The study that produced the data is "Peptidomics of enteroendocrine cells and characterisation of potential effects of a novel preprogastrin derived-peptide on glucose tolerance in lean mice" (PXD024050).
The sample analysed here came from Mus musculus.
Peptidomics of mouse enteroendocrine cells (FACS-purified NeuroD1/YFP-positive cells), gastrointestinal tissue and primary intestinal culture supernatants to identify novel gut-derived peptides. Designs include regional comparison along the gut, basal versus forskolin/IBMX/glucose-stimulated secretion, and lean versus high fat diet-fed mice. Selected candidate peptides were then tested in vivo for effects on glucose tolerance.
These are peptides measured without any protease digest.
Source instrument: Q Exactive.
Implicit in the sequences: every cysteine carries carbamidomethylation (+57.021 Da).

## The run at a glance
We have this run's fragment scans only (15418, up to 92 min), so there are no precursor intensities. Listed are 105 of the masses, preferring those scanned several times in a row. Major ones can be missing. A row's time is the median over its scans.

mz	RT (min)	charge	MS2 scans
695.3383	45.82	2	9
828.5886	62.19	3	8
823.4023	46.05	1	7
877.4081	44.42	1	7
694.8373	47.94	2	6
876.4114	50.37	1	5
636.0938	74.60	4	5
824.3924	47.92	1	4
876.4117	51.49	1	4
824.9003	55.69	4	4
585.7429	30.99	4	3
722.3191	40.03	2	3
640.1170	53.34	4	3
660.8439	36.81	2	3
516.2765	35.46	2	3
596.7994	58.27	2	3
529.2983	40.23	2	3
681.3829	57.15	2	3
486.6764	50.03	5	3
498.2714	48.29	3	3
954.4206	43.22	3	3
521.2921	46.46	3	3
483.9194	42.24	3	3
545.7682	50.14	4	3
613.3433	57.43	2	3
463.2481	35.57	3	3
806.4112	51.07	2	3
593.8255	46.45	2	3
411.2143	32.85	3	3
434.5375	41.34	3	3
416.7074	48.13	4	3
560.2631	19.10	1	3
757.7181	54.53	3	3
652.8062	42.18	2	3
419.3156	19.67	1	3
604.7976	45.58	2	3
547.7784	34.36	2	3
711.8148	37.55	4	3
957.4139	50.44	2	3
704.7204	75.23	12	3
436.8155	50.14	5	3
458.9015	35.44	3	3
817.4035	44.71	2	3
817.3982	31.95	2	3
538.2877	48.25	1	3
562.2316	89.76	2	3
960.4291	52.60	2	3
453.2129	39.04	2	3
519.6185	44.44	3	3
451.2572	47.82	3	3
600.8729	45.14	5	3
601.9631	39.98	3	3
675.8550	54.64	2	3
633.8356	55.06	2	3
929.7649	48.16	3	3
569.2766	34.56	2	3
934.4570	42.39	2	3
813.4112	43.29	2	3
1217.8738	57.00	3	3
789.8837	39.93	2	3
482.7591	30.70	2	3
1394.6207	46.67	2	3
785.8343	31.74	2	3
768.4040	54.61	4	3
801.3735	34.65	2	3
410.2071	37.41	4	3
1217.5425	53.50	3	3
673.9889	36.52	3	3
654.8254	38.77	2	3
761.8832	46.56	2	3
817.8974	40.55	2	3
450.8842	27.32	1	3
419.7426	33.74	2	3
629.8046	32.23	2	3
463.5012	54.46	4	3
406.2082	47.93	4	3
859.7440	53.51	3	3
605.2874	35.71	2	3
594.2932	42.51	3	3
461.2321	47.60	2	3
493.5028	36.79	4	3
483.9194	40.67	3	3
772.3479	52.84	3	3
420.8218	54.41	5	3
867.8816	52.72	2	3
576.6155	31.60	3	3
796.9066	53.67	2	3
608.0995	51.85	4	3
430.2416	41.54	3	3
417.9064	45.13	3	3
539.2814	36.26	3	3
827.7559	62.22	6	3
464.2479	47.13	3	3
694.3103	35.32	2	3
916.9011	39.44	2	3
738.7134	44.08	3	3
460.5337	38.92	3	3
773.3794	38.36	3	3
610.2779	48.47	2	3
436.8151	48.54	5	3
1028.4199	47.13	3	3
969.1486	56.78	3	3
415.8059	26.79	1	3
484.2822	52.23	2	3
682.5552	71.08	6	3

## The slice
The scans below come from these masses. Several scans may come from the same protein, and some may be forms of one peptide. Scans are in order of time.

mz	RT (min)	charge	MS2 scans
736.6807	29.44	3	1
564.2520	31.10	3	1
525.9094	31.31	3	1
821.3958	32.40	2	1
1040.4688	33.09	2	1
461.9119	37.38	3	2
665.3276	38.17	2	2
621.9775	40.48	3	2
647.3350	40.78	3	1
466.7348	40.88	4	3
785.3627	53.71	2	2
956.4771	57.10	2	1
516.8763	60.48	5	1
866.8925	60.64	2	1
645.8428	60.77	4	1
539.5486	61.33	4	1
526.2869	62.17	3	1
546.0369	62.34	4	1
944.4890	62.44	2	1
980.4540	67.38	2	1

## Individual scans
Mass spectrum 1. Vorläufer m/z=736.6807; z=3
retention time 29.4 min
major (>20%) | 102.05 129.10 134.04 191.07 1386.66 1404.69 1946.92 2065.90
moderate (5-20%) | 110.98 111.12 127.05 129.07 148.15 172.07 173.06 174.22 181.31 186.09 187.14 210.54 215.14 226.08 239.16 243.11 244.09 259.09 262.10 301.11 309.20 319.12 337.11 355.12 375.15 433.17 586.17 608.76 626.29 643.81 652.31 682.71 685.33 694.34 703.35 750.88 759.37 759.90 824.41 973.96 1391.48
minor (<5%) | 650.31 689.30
Likeliest peptide: KASKTVENATSGETLEENGAGD [90%]
Protein: Proliferation-associated protein 2G4 (Pa2g4, P50580)
Peak identities:
102.05 → E immonium
129.07 → int(GA)
134.04 → y1
172.07 → int(NG)
173.06 → y2-H2O
186.09 → int(NA)
187.14 → int(TL-CO)
191.07 → y2
215.14 → int(TL)
243.11 → int(NGA)
244.09 → y3-H2O
259.09 → int(EE)
262.10 → y3
301.11 → y4-H2O
319.12 → y4
433.17 → y5
643.81 → b13-NH3++
694.34 → b14-NH3++
750.88 → b15-NH3++
973.96 → b19++
1386.66 → b14-H2O
1404.69 → b14
1946.92 → b19

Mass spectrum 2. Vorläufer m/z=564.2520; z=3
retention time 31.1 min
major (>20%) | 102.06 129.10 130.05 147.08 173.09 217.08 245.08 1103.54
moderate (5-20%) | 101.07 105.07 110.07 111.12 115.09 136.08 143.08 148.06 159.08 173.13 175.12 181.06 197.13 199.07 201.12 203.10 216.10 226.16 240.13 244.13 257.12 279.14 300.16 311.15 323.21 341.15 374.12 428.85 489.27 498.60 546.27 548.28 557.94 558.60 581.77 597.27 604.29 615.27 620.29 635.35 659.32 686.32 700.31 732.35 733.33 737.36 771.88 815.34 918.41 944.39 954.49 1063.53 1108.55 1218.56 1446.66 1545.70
Likeliest peptide: DEEVDGKADGADAKAAE [99%]
Protein: Myosin-9 (Myh9, Q8VDD5)
Peak identities:
102.06 → E immonium
130.05 → y1-H2O
148.06 → y1
217.08 → a2
245.08 → b2
374.12 → b3
489.27 → y5
604.29 → y6
659.32 → y14++
732.35 → y8
918.41 → y10
1103.54 → y12
1218.56 → y13
1446.66 → y15

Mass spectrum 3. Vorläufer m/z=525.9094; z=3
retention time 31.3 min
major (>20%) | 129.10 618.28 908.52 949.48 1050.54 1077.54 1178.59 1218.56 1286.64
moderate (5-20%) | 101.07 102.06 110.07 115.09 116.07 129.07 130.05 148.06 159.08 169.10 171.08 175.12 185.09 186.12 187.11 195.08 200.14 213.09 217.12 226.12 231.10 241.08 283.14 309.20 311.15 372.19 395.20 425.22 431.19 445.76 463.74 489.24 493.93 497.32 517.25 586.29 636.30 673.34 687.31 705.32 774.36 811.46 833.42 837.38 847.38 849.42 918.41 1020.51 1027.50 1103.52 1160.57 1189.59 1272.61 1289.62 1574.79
Compared with scan 2, this peptide measures about 115.03 Da lighter. Shared peaks include scan 2's y1, y10, y12 and y13.
Likeliest peptide: EEVDGKADGADAKAAE [90%]
Protein: Myosin-9 (Myh9, Q8VDD5)
Peak identities:
102.06 → a1
130.05 → y1-H2O
148.06 → y1
231.10 → a2
241.08 → b2-H2O
586.29 → y6-H2O
847.38 → y9
918.41 → y10
1103.52 → y12
1218.56 → y13

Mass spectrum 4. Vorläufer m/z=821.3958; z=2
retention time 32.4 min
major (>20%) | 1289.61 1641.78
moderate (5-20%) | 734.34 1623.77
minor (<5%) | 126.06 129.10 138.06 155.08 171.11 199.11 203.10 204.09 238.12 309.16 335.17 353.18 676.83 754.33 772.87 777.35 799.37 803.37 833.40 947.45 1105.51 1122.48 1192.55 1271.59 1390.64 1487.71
Likeliest peptide: PGPTPSGTNVGSSGRSPS [99%]
Protein: Protein transport protein Sec61 subunit beta (Sec61b, Q9CQS8)
Peak identities:
155.08 → b2
203.10 → y2
335.17 → b4-H2O
353.18 → b4
676.83 → b15++
734.34 → y8
772.87 → y17++
833.40 → y9
947.45 → y10
1105.51 → y12
1192.55 → y13
1271.59 → y14-H2O
1289.61 → y14
1390.64 → y15
1487.71 → y16
1641.78 → parent

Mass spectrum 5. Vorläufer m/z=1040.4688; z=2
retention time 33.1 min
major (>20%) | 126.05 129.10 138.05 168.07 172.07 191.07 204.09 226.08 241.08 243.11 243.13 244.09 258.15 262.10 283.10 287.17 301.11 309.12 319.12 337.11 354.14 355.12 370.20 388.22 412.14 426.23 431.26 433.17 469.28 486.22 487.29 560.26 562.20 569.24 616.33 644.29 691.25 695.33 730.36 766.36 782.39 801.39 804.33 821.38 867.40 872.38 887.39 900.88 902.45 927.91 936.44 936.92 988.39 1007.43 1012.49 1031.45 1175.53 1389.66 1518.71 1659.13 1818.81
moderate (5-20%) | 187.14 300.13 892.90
Against scan 1, this peptide measures about 128.10 Da lighter. Shared peaks include that scan's y2, y3, y4 and y5. Moved by the same mass: scan 1's b19 to 1818.81 (b18 here).
Likeliest peptide: ASKTVENATSGETLEENGAGD [99%]
Protein: Proliferation-associated protein 2G4 (Pa2g4, P50580)
Peak identities:
172.07 → int(NG)
191.07 → y2
243.11 → int(NGA)
243.13 → int(LE)
244.09 → y3-H2O
262.10 → y3
287.17 → b3
301.11 → y4-H2O
319.12 → y4
370.20 → b4-H2O
388.22 → b4
433.17 → y5
469.28 → b5-H2O
486.22 → int(LEEN)
487.29 → b5
562.20 → y6
616.33 → b6
691.25 → y7
695.33 → b14++
730.36 → b7
801.39 → b8
804.33 → y8
902.45 → b9
936.44 → b19-H2O++
936.92 → b19-NH3++
1031.45 → parent-H2O++
1175.53 → b12
1389.66 → b14
1518.71 → b15
1818.81 → b18

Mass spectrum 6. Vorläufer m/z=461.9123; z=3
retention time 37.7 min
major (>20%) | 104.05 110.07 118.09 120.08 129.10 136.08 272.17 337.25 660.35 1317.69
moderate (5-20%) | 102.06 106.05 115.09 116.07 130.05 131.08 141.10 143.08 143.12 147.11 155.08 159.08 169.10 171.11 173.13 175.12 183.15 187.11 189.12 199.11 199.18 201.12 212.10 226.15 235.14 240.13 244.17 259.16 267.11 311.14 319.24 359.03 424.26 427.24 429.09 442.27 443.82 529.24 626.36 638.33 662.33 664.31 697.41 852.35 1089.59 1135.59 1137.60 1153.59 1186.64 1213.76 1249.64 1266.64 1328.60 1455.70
Likeliest peptide: KVAHSDKPGSTSAV [60%]; else something else [40%]
Protein: Vesicle-associated membrane protein-associated protein A (Vapa, Q9WV55), if the peptide is right
Peak identities:
110.07 → H immonium
118.09 → y1
141.10 → b3-H2O++
171.11 → y2-H2O
189.12 → y2
638.33 → b6
1249.64 → b13-NH3
1266.64 → b13

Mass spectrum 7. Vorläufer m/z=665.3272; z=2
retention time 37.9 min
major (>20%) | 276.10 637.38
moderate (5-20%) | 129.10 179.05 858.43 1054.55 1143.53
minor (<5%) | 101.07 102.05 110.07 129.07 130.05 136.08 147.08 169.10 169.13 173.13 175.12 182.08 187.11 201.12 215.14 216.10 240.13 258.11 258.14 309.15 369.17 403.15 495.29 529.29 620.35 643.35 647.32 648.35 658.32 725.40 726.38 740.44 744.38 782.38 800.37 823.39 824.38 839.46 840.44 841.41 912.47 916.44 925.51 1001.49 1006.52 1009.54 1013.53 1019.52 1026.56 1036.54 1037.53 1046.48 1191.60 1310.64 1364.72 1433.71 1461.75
Likeliest peptide: SLEKANTNPVPC [99%]
Protein: Mitotic interactor and substrate of PLK1 (Misp, Q9D279)
Peak identities:
102.05 → E immonium
173.13 → a2
179.05 → y1
201.12 → b2
216.10 → int(NT)
240.13 → int(EK-H2O)
258.14 → int(EK)
276.10 → y2
529.29 → b5
643.35 → b6
726.38 → b7-H2O
744.38 → b7
841.41 → b8-NH3
858.43 → b8
1026.56 → a10
1036.54 → b10-H2O
1037.53 → b10-NH3
1054.55 → b10

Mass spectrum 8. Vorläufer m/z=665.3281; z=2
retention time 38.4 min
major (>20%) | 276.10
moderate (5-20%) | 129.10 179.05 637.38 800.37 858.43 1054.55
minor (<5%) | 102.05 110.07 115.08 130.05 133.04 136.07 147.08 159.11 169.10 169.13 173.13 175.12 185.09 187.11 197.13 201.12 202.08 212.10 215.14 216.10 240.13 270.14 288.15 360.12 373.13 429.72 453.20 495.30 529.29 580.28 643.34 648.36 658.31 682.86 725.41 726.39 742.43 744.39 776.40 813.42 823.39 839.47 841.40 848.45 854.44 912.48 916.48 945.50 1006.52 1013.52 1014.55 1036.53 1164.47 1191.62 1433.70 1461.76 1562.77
Same precursor as scan 7. Recurring here: scan 7's b2, b5, b6, b7, b8, b10, y1 and y2.
Likeliest peptide: SLEKANTNPVPC [99%]
Protein: Mitotic interactor and substrate of PLK1 (Misp, Q9D279)
Peak identities:
102.05 → E immonium
133.04 → C(cam) immonium
169.13 → int(PV-CO)
173.13 → a2
179.05 → y1
197.13 → int(PV)
201.12 → b2
212.10 → int(NP)
216.10 → int(NT)
276.10 → y2
429.72 → b8++
529.29 → b5
643.34 → b6
744.39 → b7
841.40 → b8-NH3
858.43 → b8
1036.53 → b10-H2O
1054.55 → b10

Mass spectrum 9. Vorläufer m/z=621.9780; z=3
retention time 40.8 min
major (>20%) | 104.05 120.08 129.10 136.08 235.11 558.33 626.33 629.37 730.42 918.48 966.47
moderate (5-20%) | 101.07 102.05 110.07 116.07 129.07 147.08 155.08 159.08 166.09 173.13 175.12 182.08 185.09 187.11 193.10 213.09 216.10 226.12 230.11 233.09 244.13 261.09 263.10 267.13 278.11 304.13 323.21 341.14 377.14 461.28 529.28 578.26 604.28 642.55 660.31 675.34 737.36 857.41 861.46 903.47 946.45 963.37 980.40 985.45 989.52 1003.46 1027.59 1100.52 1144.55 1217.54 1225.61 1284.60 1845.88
Likeliest peptide: MGTNKGASQAGMTAPGTKR [99%]
Protein: Calponin-1 (Cnn1, Q08091)
Peak identities:
104.05 → M immonium
175.12 → y1
216.10 → int(GAS)
226.12 → int(APG)
304.13 → int(MTA)
461.28 → y4
558.33 → y5
629.37 → y6
660.31 → b7
730.42 → y7
861.46 → y8
918.48 → y9
985.45 → b11-H2O
989.52 → y10
1003.46 → b11
1217.54 → b13-H2O

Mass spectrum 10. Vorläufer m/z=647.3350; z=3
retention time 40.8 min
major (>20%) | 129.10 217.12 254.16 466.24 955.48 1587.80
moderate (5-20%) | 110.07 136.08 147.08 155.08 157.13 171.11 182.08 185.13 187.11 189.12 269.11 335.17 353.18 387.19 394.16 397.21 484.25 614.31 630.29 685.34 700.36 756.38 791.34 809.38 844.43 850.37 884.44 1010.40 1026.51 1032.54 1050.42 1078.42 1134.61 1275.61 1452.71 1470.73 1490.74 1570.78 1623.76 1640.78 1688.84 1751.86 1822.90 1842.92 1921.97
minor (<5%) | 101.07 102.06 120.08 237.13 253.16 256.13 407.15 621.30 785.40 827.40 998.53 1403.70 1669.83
Compared with scan 4, the neutral mass is about 298.21 Da heavier. The peaks in common include that scan's b2 and b4. Shifted by that mass: that scan's y8 to 1032.54 (y11 here), y13 to 1490.74 (y16 here), y14 to 1587.80 (y17 here), y15 to 1688.84 (y18 here).
Likeliest peptide: PGPTPSGTNVGSSGRSPSKAV [99%]
Protein: Protein transport protein Sec61 subunit beta (Sec61b, Q9CQS8)
Peak identities:
155.08 → b2
171.11 → y2-H2O
189.12 → y2
256.13 → int(GPT)
335.17 → b4-H2O
353.18 → b4
785.40 → y17-H2O++
809.38 → b9
884.44 → y19-H2O++
1032.54 → y11
1490.74 → y16
1570.78 → y17-NH3
1587.80 → y17
1623.76 → b18
1688.84 → y18
1751.86 → b19
1822.90 → b20
1842.92 → y20

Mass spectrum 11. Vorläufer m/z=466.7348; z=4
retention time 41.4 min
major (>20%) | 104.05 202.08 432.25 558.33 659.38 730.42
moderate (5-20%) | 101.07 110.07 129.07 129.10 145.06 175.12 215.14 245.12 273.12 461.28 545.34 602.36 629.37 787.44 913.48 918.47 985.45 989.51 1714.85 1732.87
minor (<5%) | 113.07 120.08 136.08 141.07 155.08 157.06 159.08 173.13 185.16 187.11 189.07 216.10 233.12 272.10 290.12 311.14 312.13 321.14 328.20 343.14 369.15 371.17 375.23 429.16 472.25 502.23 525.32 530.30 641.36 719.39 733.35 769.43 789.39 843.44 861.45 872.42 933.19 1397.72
Same neutral mass as scan 9, at another charge. Shared peaks include that scan's y1, y4, y5, y6, y7, y8, y9 and y10.
Likeliest peptide: MGTNKGASQAGMTAPGTKR [99%]
Protein: Calponin-1 (Cnn1, Q08091)
Peak identities:
101.07 → Q immonium
104.05 → M immonium
129.07 → int(GA)
141.07 → int(GT-H2O)
155.08 → int(PG)
159.08 → int(GT)
175.12 → y1
189.07 → b2
216.10 → int(TN)
272.10 → b3-H2O
273.12 → int(GTN)
290.12 → b3
461.28 → y4
502.23 → b11++
558.33 → y5
629.37 → y6
730.42 → y7
843.44 → y8-H2O
861.45 → y8
918.47 → y9
985.45 → b11-H2O
989.51 → y10
1714.85 → y18-H2O
1732.87 → y18

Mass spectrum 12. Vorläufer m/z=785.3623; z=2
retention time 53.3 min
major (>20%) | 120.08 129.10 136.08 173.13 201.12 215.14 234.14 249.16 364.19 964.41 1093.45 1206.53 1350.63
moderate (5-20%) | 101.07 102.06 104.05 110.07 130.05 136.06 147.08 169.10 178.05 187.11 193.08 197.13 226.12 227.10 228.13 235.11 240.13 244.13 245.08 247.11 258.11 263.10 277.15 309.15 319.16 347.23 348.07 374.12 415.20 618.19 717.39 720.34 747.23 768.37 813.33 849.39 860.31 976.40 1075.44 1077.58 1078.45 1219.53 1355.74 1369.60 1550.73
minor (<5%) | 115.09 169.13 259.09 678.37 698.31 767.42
Likeliest peptide: SLYLEDEDEEIKS [99%]
Protein: Mitotic interactor and substrate of PLK1 (Misp, Q9D279)
Peak identities:
102.06 → E immonium
136.08 → Y immonium
173.13 → a2
201.12 → b2
234.14 → y2
245.08 → int(ED)
249.16 → int(LY-CO)
259.09 → int(EE)
277.15 → int(LY)
347.23 → y3
364.19 → b3
374.12 → int(EDE)
720.34 → y6
849.39 → y7
964.41 → y8
1075.44 → y9-H2O
1093.45 → y9
1206.53 → y10
1369.60 → y11

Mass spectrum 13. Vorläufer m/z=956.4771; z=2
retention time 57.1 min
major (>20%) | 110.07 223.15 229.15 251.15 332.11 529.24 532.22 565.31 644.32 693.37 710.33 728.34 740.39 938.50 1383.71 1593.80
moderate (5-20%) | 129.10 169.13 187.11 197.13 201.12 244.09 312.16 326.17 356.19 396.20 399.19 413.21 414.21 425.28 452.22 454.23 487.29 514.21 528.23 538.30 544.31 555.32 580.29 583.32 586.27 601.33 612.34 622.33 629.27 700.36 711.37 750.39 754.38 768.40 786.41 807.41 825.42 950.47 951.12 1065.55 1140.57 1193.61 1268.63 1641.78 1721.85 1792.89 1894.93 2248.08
Likeliest peptide: HLYDPKLGTDQPLDQAT [99%]
Protein: Calponin-1 (Cnn1, Q08091)
Peak identities:
110.07 → H immonium
223.15 → a2
251.15 → b2
326.17 → int(PLD)
396.20 → b3-H2O
414.21 → b3
454.23 → int(DQPL)
529.24 → b4
644.32 → y6
754.38 → b6
1140.57 → b10
1268.63 → b11
1383.71 → y13
1593.80 → b14
1721.85 → b15
1792.89 → b16

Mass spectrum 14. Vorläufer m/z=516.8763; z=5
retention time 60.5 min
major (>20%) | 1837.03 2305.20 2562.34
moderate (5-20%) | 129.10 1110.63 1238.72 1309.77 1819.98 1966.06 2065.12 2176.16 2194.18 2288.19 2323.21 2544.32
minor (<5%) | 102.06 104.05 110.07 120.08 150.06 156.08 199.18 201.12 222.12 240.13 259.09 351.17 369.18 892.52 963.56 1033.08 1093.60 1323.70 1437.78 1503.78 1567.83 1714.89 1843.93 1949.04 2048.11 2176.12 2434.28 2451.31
Likeliest peptide: EKEEVEFRSHAKFAGPRPRGPR [99%]
Protein: Gastric inhibitory polypeptide (Gip, P48756)
Peak identities:
102.06 → a1
110.07 → H immonium
120.08 → F immonium
240.13 → b2-H2O
259.09 → int(EE)
369.18 → b3-H2O
892.52 → y8
963.56 → y9
1033.08 → y18++
1093.60 → y10-NH3
1110.63 → y10
1238.72 → y11
1309.77 → y12
1819.98 → y16-NH3
1837.03 → y16
1949.04 → y17-NH3
1966.06 → y17
2048.11 → y18-NH3
2065.12 → y18
2176.16 → y19-H2O
2194.18 → y19
2305.20 → y20-H2O
2323.21 → y20
2434.28 → y21-NH3
2451.31 → y21

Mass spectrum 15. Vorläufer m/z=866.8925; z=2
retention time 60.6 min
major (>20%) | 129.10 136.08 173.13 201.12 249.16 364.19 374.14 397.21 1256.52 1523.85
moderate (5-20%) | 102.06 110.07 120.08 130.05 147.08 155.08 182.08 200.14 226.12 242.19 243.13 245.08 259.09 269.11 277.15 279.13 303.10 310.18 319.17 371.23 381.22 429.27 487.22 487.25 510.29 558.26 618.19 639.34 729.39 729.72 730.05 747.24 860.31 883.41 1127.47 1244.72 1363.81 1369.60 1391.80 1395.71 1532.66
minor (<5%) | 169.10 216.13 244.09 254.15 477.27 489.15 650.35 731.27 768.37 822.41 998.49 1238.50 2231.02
Compared with scan 12, this peptide measures about 163.06 Da heavier. Recurring here: that scan's b2 and b3. Shifted by that mass: that scan's y2 to 397.21 (y3 here), y3 to 510.29 (y4 here), y6 to 883.41 (y7 here), y8 to 1127.47 (y9 here), y9 to 1256.52 (y10 here).
Likeliest peptide: SLYLEDEDEEIKSY [99%]
Protein: Mitotic interactor and substrate of PLK1 (Misp, Q9D279)
Peak identities:
102.06 → E immonium
136.08 → Y immonium
173.13 → a2
182.08 → y1
201.12 → b2
216.13 → int(KS)
242.19 → int(IK)
243.13 → int(LE)
245.08 → int(ED)
249.16 → int(LY-CO)
259.09 → int(EE)
269.11 → y2
277.15 → int(LY)
364.19 → b3
371.23 → int(EIK)
397.21 → y3
477.27 → b4
489.15 → int(EDED)
510.29 → y4
639.34 → y5
768.37 → y6
883.41 → y7
1127.47 → y9
1238.50 → y10-H2O
1256.52 → y10
1369.60 → y11
1532.66 → y12

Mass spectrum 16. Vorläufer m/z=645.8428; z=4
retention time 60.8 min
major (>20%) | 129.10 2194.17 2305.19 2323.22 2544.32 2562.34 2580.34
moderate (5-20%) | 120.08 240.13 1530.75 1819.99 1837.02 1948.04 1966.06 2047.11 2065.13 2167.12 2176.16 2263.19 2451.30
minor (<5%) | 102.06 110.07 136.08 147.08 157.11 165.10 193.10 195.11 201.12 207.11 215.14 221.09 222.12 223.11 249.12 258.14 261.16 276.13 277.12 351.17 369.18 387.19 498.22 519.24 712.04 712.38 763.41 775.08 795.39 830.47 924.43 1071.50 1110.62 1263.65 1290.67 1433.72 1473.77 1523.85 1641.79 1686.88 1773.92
Same neutral mass as scan 14, at another charge and at about the same time. Recurring here: that scan's y10, y16, y17, y18, y19, y20 and y21.
Likeliest peptide: EKEEVEFRSHAKFAGPRPRGPR [90%]
Protein: Gastric inhibitory polypeptide (Gip, P48756)
Peak identities:
102.06 → a1
110.07 → H immonium
120.08 → F immonium
157.11 → y1-H2O
165.10 → y3++
240.13 → b2-H2O
249.12 → int(EF-CO)
258.14 → b2
276.13 → int(FAG)
277.12 → int(EF)
369.18 → b3-H2O
387.19 → b3
498.22 → b4-H2O
775.08 → y20+++
1110.62 → y10
1290.67 → parent++
1819.99 → y16-NH3
1837.02 → y16
1948.04 → y17-H2O
1966.06 → y17
2047.11 → y18-H2O
2065.13 → y18
2176.16 → y19-H2O
2194.17 → y19
2305.19 → y20-H2O
2323.22 → y20
2451.30 → y21
2580.34 → parent

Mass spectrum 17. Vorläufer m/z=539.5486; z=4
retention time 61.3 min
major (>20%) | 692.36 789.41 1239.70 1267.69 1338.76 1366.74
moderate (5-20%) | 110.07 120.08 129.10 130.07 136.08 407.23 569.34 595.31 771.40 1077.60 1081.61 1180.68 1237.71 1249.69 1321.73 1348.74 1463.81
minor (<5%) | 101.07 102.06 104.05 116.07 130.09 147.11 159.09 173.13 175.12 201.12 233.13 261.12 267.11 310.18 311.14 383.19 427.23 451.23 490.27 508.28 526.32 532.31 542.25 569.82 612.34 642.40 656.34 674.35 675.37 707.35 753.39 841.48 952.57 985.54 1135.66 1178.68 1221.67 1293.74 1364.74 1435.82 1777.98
Likeliest peptide: STTRKKIHEWVPPSTPYK [99%]
Protein: NADH dehydrogenase [ubiquinone] 1 alpha subcomplex subunit 12 (Ndufa12, Q7TMF3)
Peak identities:
102.06 → E immonium
110.07 → H immonium
129.10 → y1-H2O
130.09 → y1-NH3
136.08 → Y immonium
147.11 → y1
159.09 → W immonium
233.13 → int(PY-CO)
261.12 → int(PY)
267.11 → int(HE)
310.18 → y2
383.19 → int(PPST)
407.23 → y3
490.27 → y4-H2O
508.28 → y4
532.31 → b9-H2O++
595.31 → y5
674.35 → y6-H2O
675.37 → b11-NH3++
692.36 → y6
771.40 → y7-H2O
789.41 → y7
952.57 → b8
1081.61 → b9
1239.70 → a10
1249.69 → b10-H2O
1267.69 → b10
1348.74 → b11-H2O
1435.82 → a12
1463.81 → b12

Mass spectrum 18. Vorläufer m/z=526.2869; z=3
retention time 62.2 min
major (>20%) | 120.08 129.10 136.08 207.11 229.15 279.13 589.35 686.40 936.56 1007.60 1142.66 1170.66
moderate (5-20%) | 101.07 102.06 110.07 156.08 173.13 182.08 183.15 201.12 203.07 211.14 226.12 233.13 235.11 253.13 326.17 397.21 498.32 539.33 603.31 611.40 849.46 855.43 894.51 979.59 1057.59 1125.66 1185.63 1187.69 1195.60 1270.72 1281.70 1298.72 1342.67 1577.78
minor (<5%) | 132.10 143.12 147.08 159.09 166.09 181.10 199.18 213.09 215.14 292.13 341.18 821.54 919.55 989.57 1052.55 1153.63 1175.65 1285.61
Likeliest peptide: KVNRIPLDAYQPY [99%]
Protein: Mitotic interactor and substrate of PLK1 (Misp, Q9D279)
Peak identities:
136.08 → Y immonium
182.08 → y1
211.14 → b2-NH3
279.13 → y2
326.17 → int(PLD)
397.21 → int(PLDA)
498.32 → b4
611.40 → b5
821.54 → b7
919.55 → b8-NH3
936.56 → b8
1007.60 → b9
1153.63 → b10-NH3
1170.66 → b10
1270.72 → a11
1281.70 → b11-NH3
1298.72 → b11

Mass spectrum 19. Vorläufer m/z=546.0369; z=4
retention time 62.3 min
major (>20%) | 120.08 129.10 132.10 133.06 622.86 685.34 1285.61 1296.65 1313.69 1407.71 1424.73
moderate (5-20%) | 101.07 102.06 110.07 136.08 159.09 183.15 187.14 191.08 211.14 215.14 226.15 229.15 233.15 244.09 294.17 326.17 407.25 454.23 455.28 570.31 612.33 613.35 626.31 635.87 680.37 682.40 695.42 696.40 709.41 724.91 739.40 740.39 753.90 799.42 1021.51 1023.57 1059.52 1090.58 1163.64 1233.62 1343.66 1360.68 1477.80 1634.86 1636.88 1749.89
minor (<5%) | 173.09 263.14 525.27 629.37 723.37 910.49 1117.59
Likeliest peptide: RHLYDPKLGTDQPLDQATI [99%]
Protein: Calponin-1 (Cnn1, Q08091)
Peak identities:
101.07 → Q immonium
110.07 → H immonium
132.10 → y1
136.08 → Y immonium
173.09 → int(AT)
183.15 → int(PL-CO)
211.14 → int(PL)
215.14 → y2-H2O
226.15 → int(PK)
233.15 → y2
244.09 → int(DQ)
294.17 → b2
326.17 → int(PLD)
407.25 → b3
454.23 → int(DQPL)
525.27 → int(PLDQA)
570.31 → b4
612.33 → int(PKLGTD)
626.31 → int(PLDQAT)
685.34 → b5
739.40 → y7-H2O
910.49 → b7
1023.57 → b8
1163.64 → b10-H2O
1407.71 → b12-NH3
1424.73 → b12
1634.86 → b14
1749.89 → b15

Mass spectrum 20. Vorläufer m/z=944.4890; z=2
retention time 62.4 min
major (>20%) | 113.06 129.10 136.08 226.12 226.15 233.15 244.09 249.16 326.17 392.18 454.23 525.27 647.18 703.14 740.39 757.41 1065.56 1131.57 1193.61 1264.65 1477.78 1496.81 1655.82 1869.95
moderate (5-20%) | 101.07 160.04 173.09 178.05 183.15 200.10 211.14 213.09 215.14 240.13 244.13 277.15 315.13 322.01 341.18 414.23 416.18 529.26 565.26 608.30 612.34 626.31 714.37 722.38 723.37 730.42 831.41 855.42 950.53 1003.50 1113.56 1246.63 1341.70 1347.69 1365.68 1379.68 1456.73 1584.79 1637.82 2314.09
Relative to scan 19, this peptide measures about 293.16 Da lighter. Recurring here: scan 19's y2. Moved by the same mass: that scan's b4 to 277.15 (b2 here), b5 to 392.18 (b3 here), b8 to 730.42 (b6 here), b12 to 1131.57 (b10 here), b14 to 1341.70 (b12 here).
Likeliest peptide: LYDPKLGTDQPLDQATI [99%]
Protein: Calponin-1 (Cnn1, Q08091)
Peak identities:
101.07 → Q immonium
136.08 → Y immonium
215.14 → y2-H2O
233.15 → y2
249.16 → a2
277.15 → b2
315.13 → int(DQA)
326.17 → int(PLD)
341.18 → int(DPK)
392.18 → b3
414.23 → y4-H2O
416.18 → int(DQAT)
454.23 → int(DQPL)
525.27 → int(PLDQA)
529.26 → y5-H2O
612.34 → int(PKLGTD)
730.42 → b6
757.41 → y7
1003.50 → b9
1113.56 → b10-H2O
1131.57 → b10
1341.70 → b12
1456.73 → b13
1496.81 → y14
1584.79 → b14
1637.82 → b15-H2O
1655.82 → b15

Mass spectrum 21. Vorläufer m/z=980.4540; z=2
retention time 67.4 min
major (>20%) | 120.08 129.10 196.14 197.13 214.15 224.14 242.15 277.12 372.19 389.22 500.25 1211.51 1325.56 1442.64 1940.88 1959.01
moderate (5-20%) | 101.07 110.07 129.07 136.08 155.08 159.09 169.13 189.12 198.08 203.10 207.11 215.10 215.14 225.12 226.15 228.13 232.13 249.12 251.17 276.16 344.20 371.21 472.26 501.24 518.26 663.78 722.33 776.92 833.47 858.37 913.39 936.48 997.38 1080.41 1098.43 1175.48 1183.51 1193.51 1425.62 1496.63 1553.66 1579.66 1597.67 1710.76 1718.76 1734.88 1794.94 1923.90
Likeliest peptide: QIFEPGLGMEHCDTLNV [90%]
Protein: Calponin-1 (Cnn1, Q08091)
Peak identities:
101.07 → a1
110.07 → H immonium
120.08 → F immonium
155.08 → int(PG)
197.13 → int(TL-H2O)
214.15 → a2
215.10 → y2-NH3
215.14 → int(TL)
224.14 → b2-H2O
225.12 → b2-NH3
228.13 → int(LN)
232.13 → y2
242.15 → b2
249.12 → int(FE-CO)
277.12 → int(FE)
371.21 → b3-H2O
372.19 → b3-NH3
389.22 → b3
500.25 → b4-H2O
518.26 → b4
858.37 → y7
913.39 → b16-NH3++
1175.48 → y10
1425.62 → y13-NH3
1442.64 → y13
1496.63 → b13-H2O
1553.66 → y14-H2O
1597.67 → b14-H2O
1710.76 → b15-H2O
1718.76 → y15

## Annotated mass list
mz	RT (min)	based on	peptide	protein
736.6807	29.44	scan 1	KASKTVENATSGETLEENGAGD	Pa2g4
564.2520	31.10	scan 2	DEEVDGKADGADAKAAE	Myh9
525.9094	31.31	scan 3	EEVDGKADGADAKAAE	Myh9
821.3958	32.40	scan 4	PGPTPSGTNVGSSGRSPS	Sec61b
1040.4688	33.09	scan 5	ASKTVENATSGETLEENGAGD	Pa2g4
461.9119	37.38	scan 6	KVAHSDKPGSTSAV (uncertain)	Vapa, if the peptide is right
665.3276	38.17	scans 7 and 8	SLEKANTNPVPC	Misp
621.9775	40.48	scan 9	MGTNKGASQAGMTAPGTKR	Cnn1
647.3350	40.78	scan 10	PGPTPSGTNVGSSGRSPSKAV	Sec61b
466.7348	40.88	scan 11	MGTNKGASQAGMTAPGTKR	Cnn1
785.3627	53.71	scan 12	SLYLEDEDEEIKS	Misp
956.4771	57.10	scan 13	HLYDPKLGTDQPLDQAT	Cnn1
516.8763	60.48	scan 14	EKEEVEFRSHAKFAGPRPRGPR	Gip
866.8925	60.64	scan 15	SLYLEDEDEEIKSY	Misp
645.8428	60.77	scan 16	EKEEVEFRSHAKFAGPRPRGPR	Gip
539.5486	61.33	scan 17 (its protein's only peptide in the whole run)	STTRKKIHEWVPPSTPYK	Ndufa12 (rests on one peptide)
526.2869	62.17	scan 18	KVNRIPLDAYQPY	Misp
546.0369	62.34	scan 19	RHLYDPKLGTDQPLDQATI	Cnn1
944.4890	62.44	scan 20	LYDPKLGTDQPLDQATI	Cnn1
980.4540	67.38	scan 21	QIFEPGLGMEHCDTLNV	Cnn1

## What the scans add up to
- Scans 1 and 5: 2 peptides of Proliferation-associated protein 2G4 (Pa2g4, P50580). These scans cover residues 373-394 of its 394 residues.
- Scans 2 and 3: 2 peptides of Myosin-9 (Myh9, Q8VDD5). These scans cover residues 1944-1960 of its 1960 residues.
- Scans 4 and 10: 2 peptides of Protein transport protein Sec61 subunit beta (Sec61b, Q9CQS8). These scans cover residues 2-22 of its 96 residues.
- Scans 7, 8, 12, 15 and 18: 4 peptides of Mitotic interactor and substrate of PLK1 (Misp, Q9D279). These scans cover residues 80-93, 172-183 and 384-396 of its 648 residues.
- Scans 9, 11, 13, 19, 20 and 21: 5 peptides of Calponin-1 (Cnn1, Q08091). These scans cover residues 186-204 and 208-243 of its 297 residues.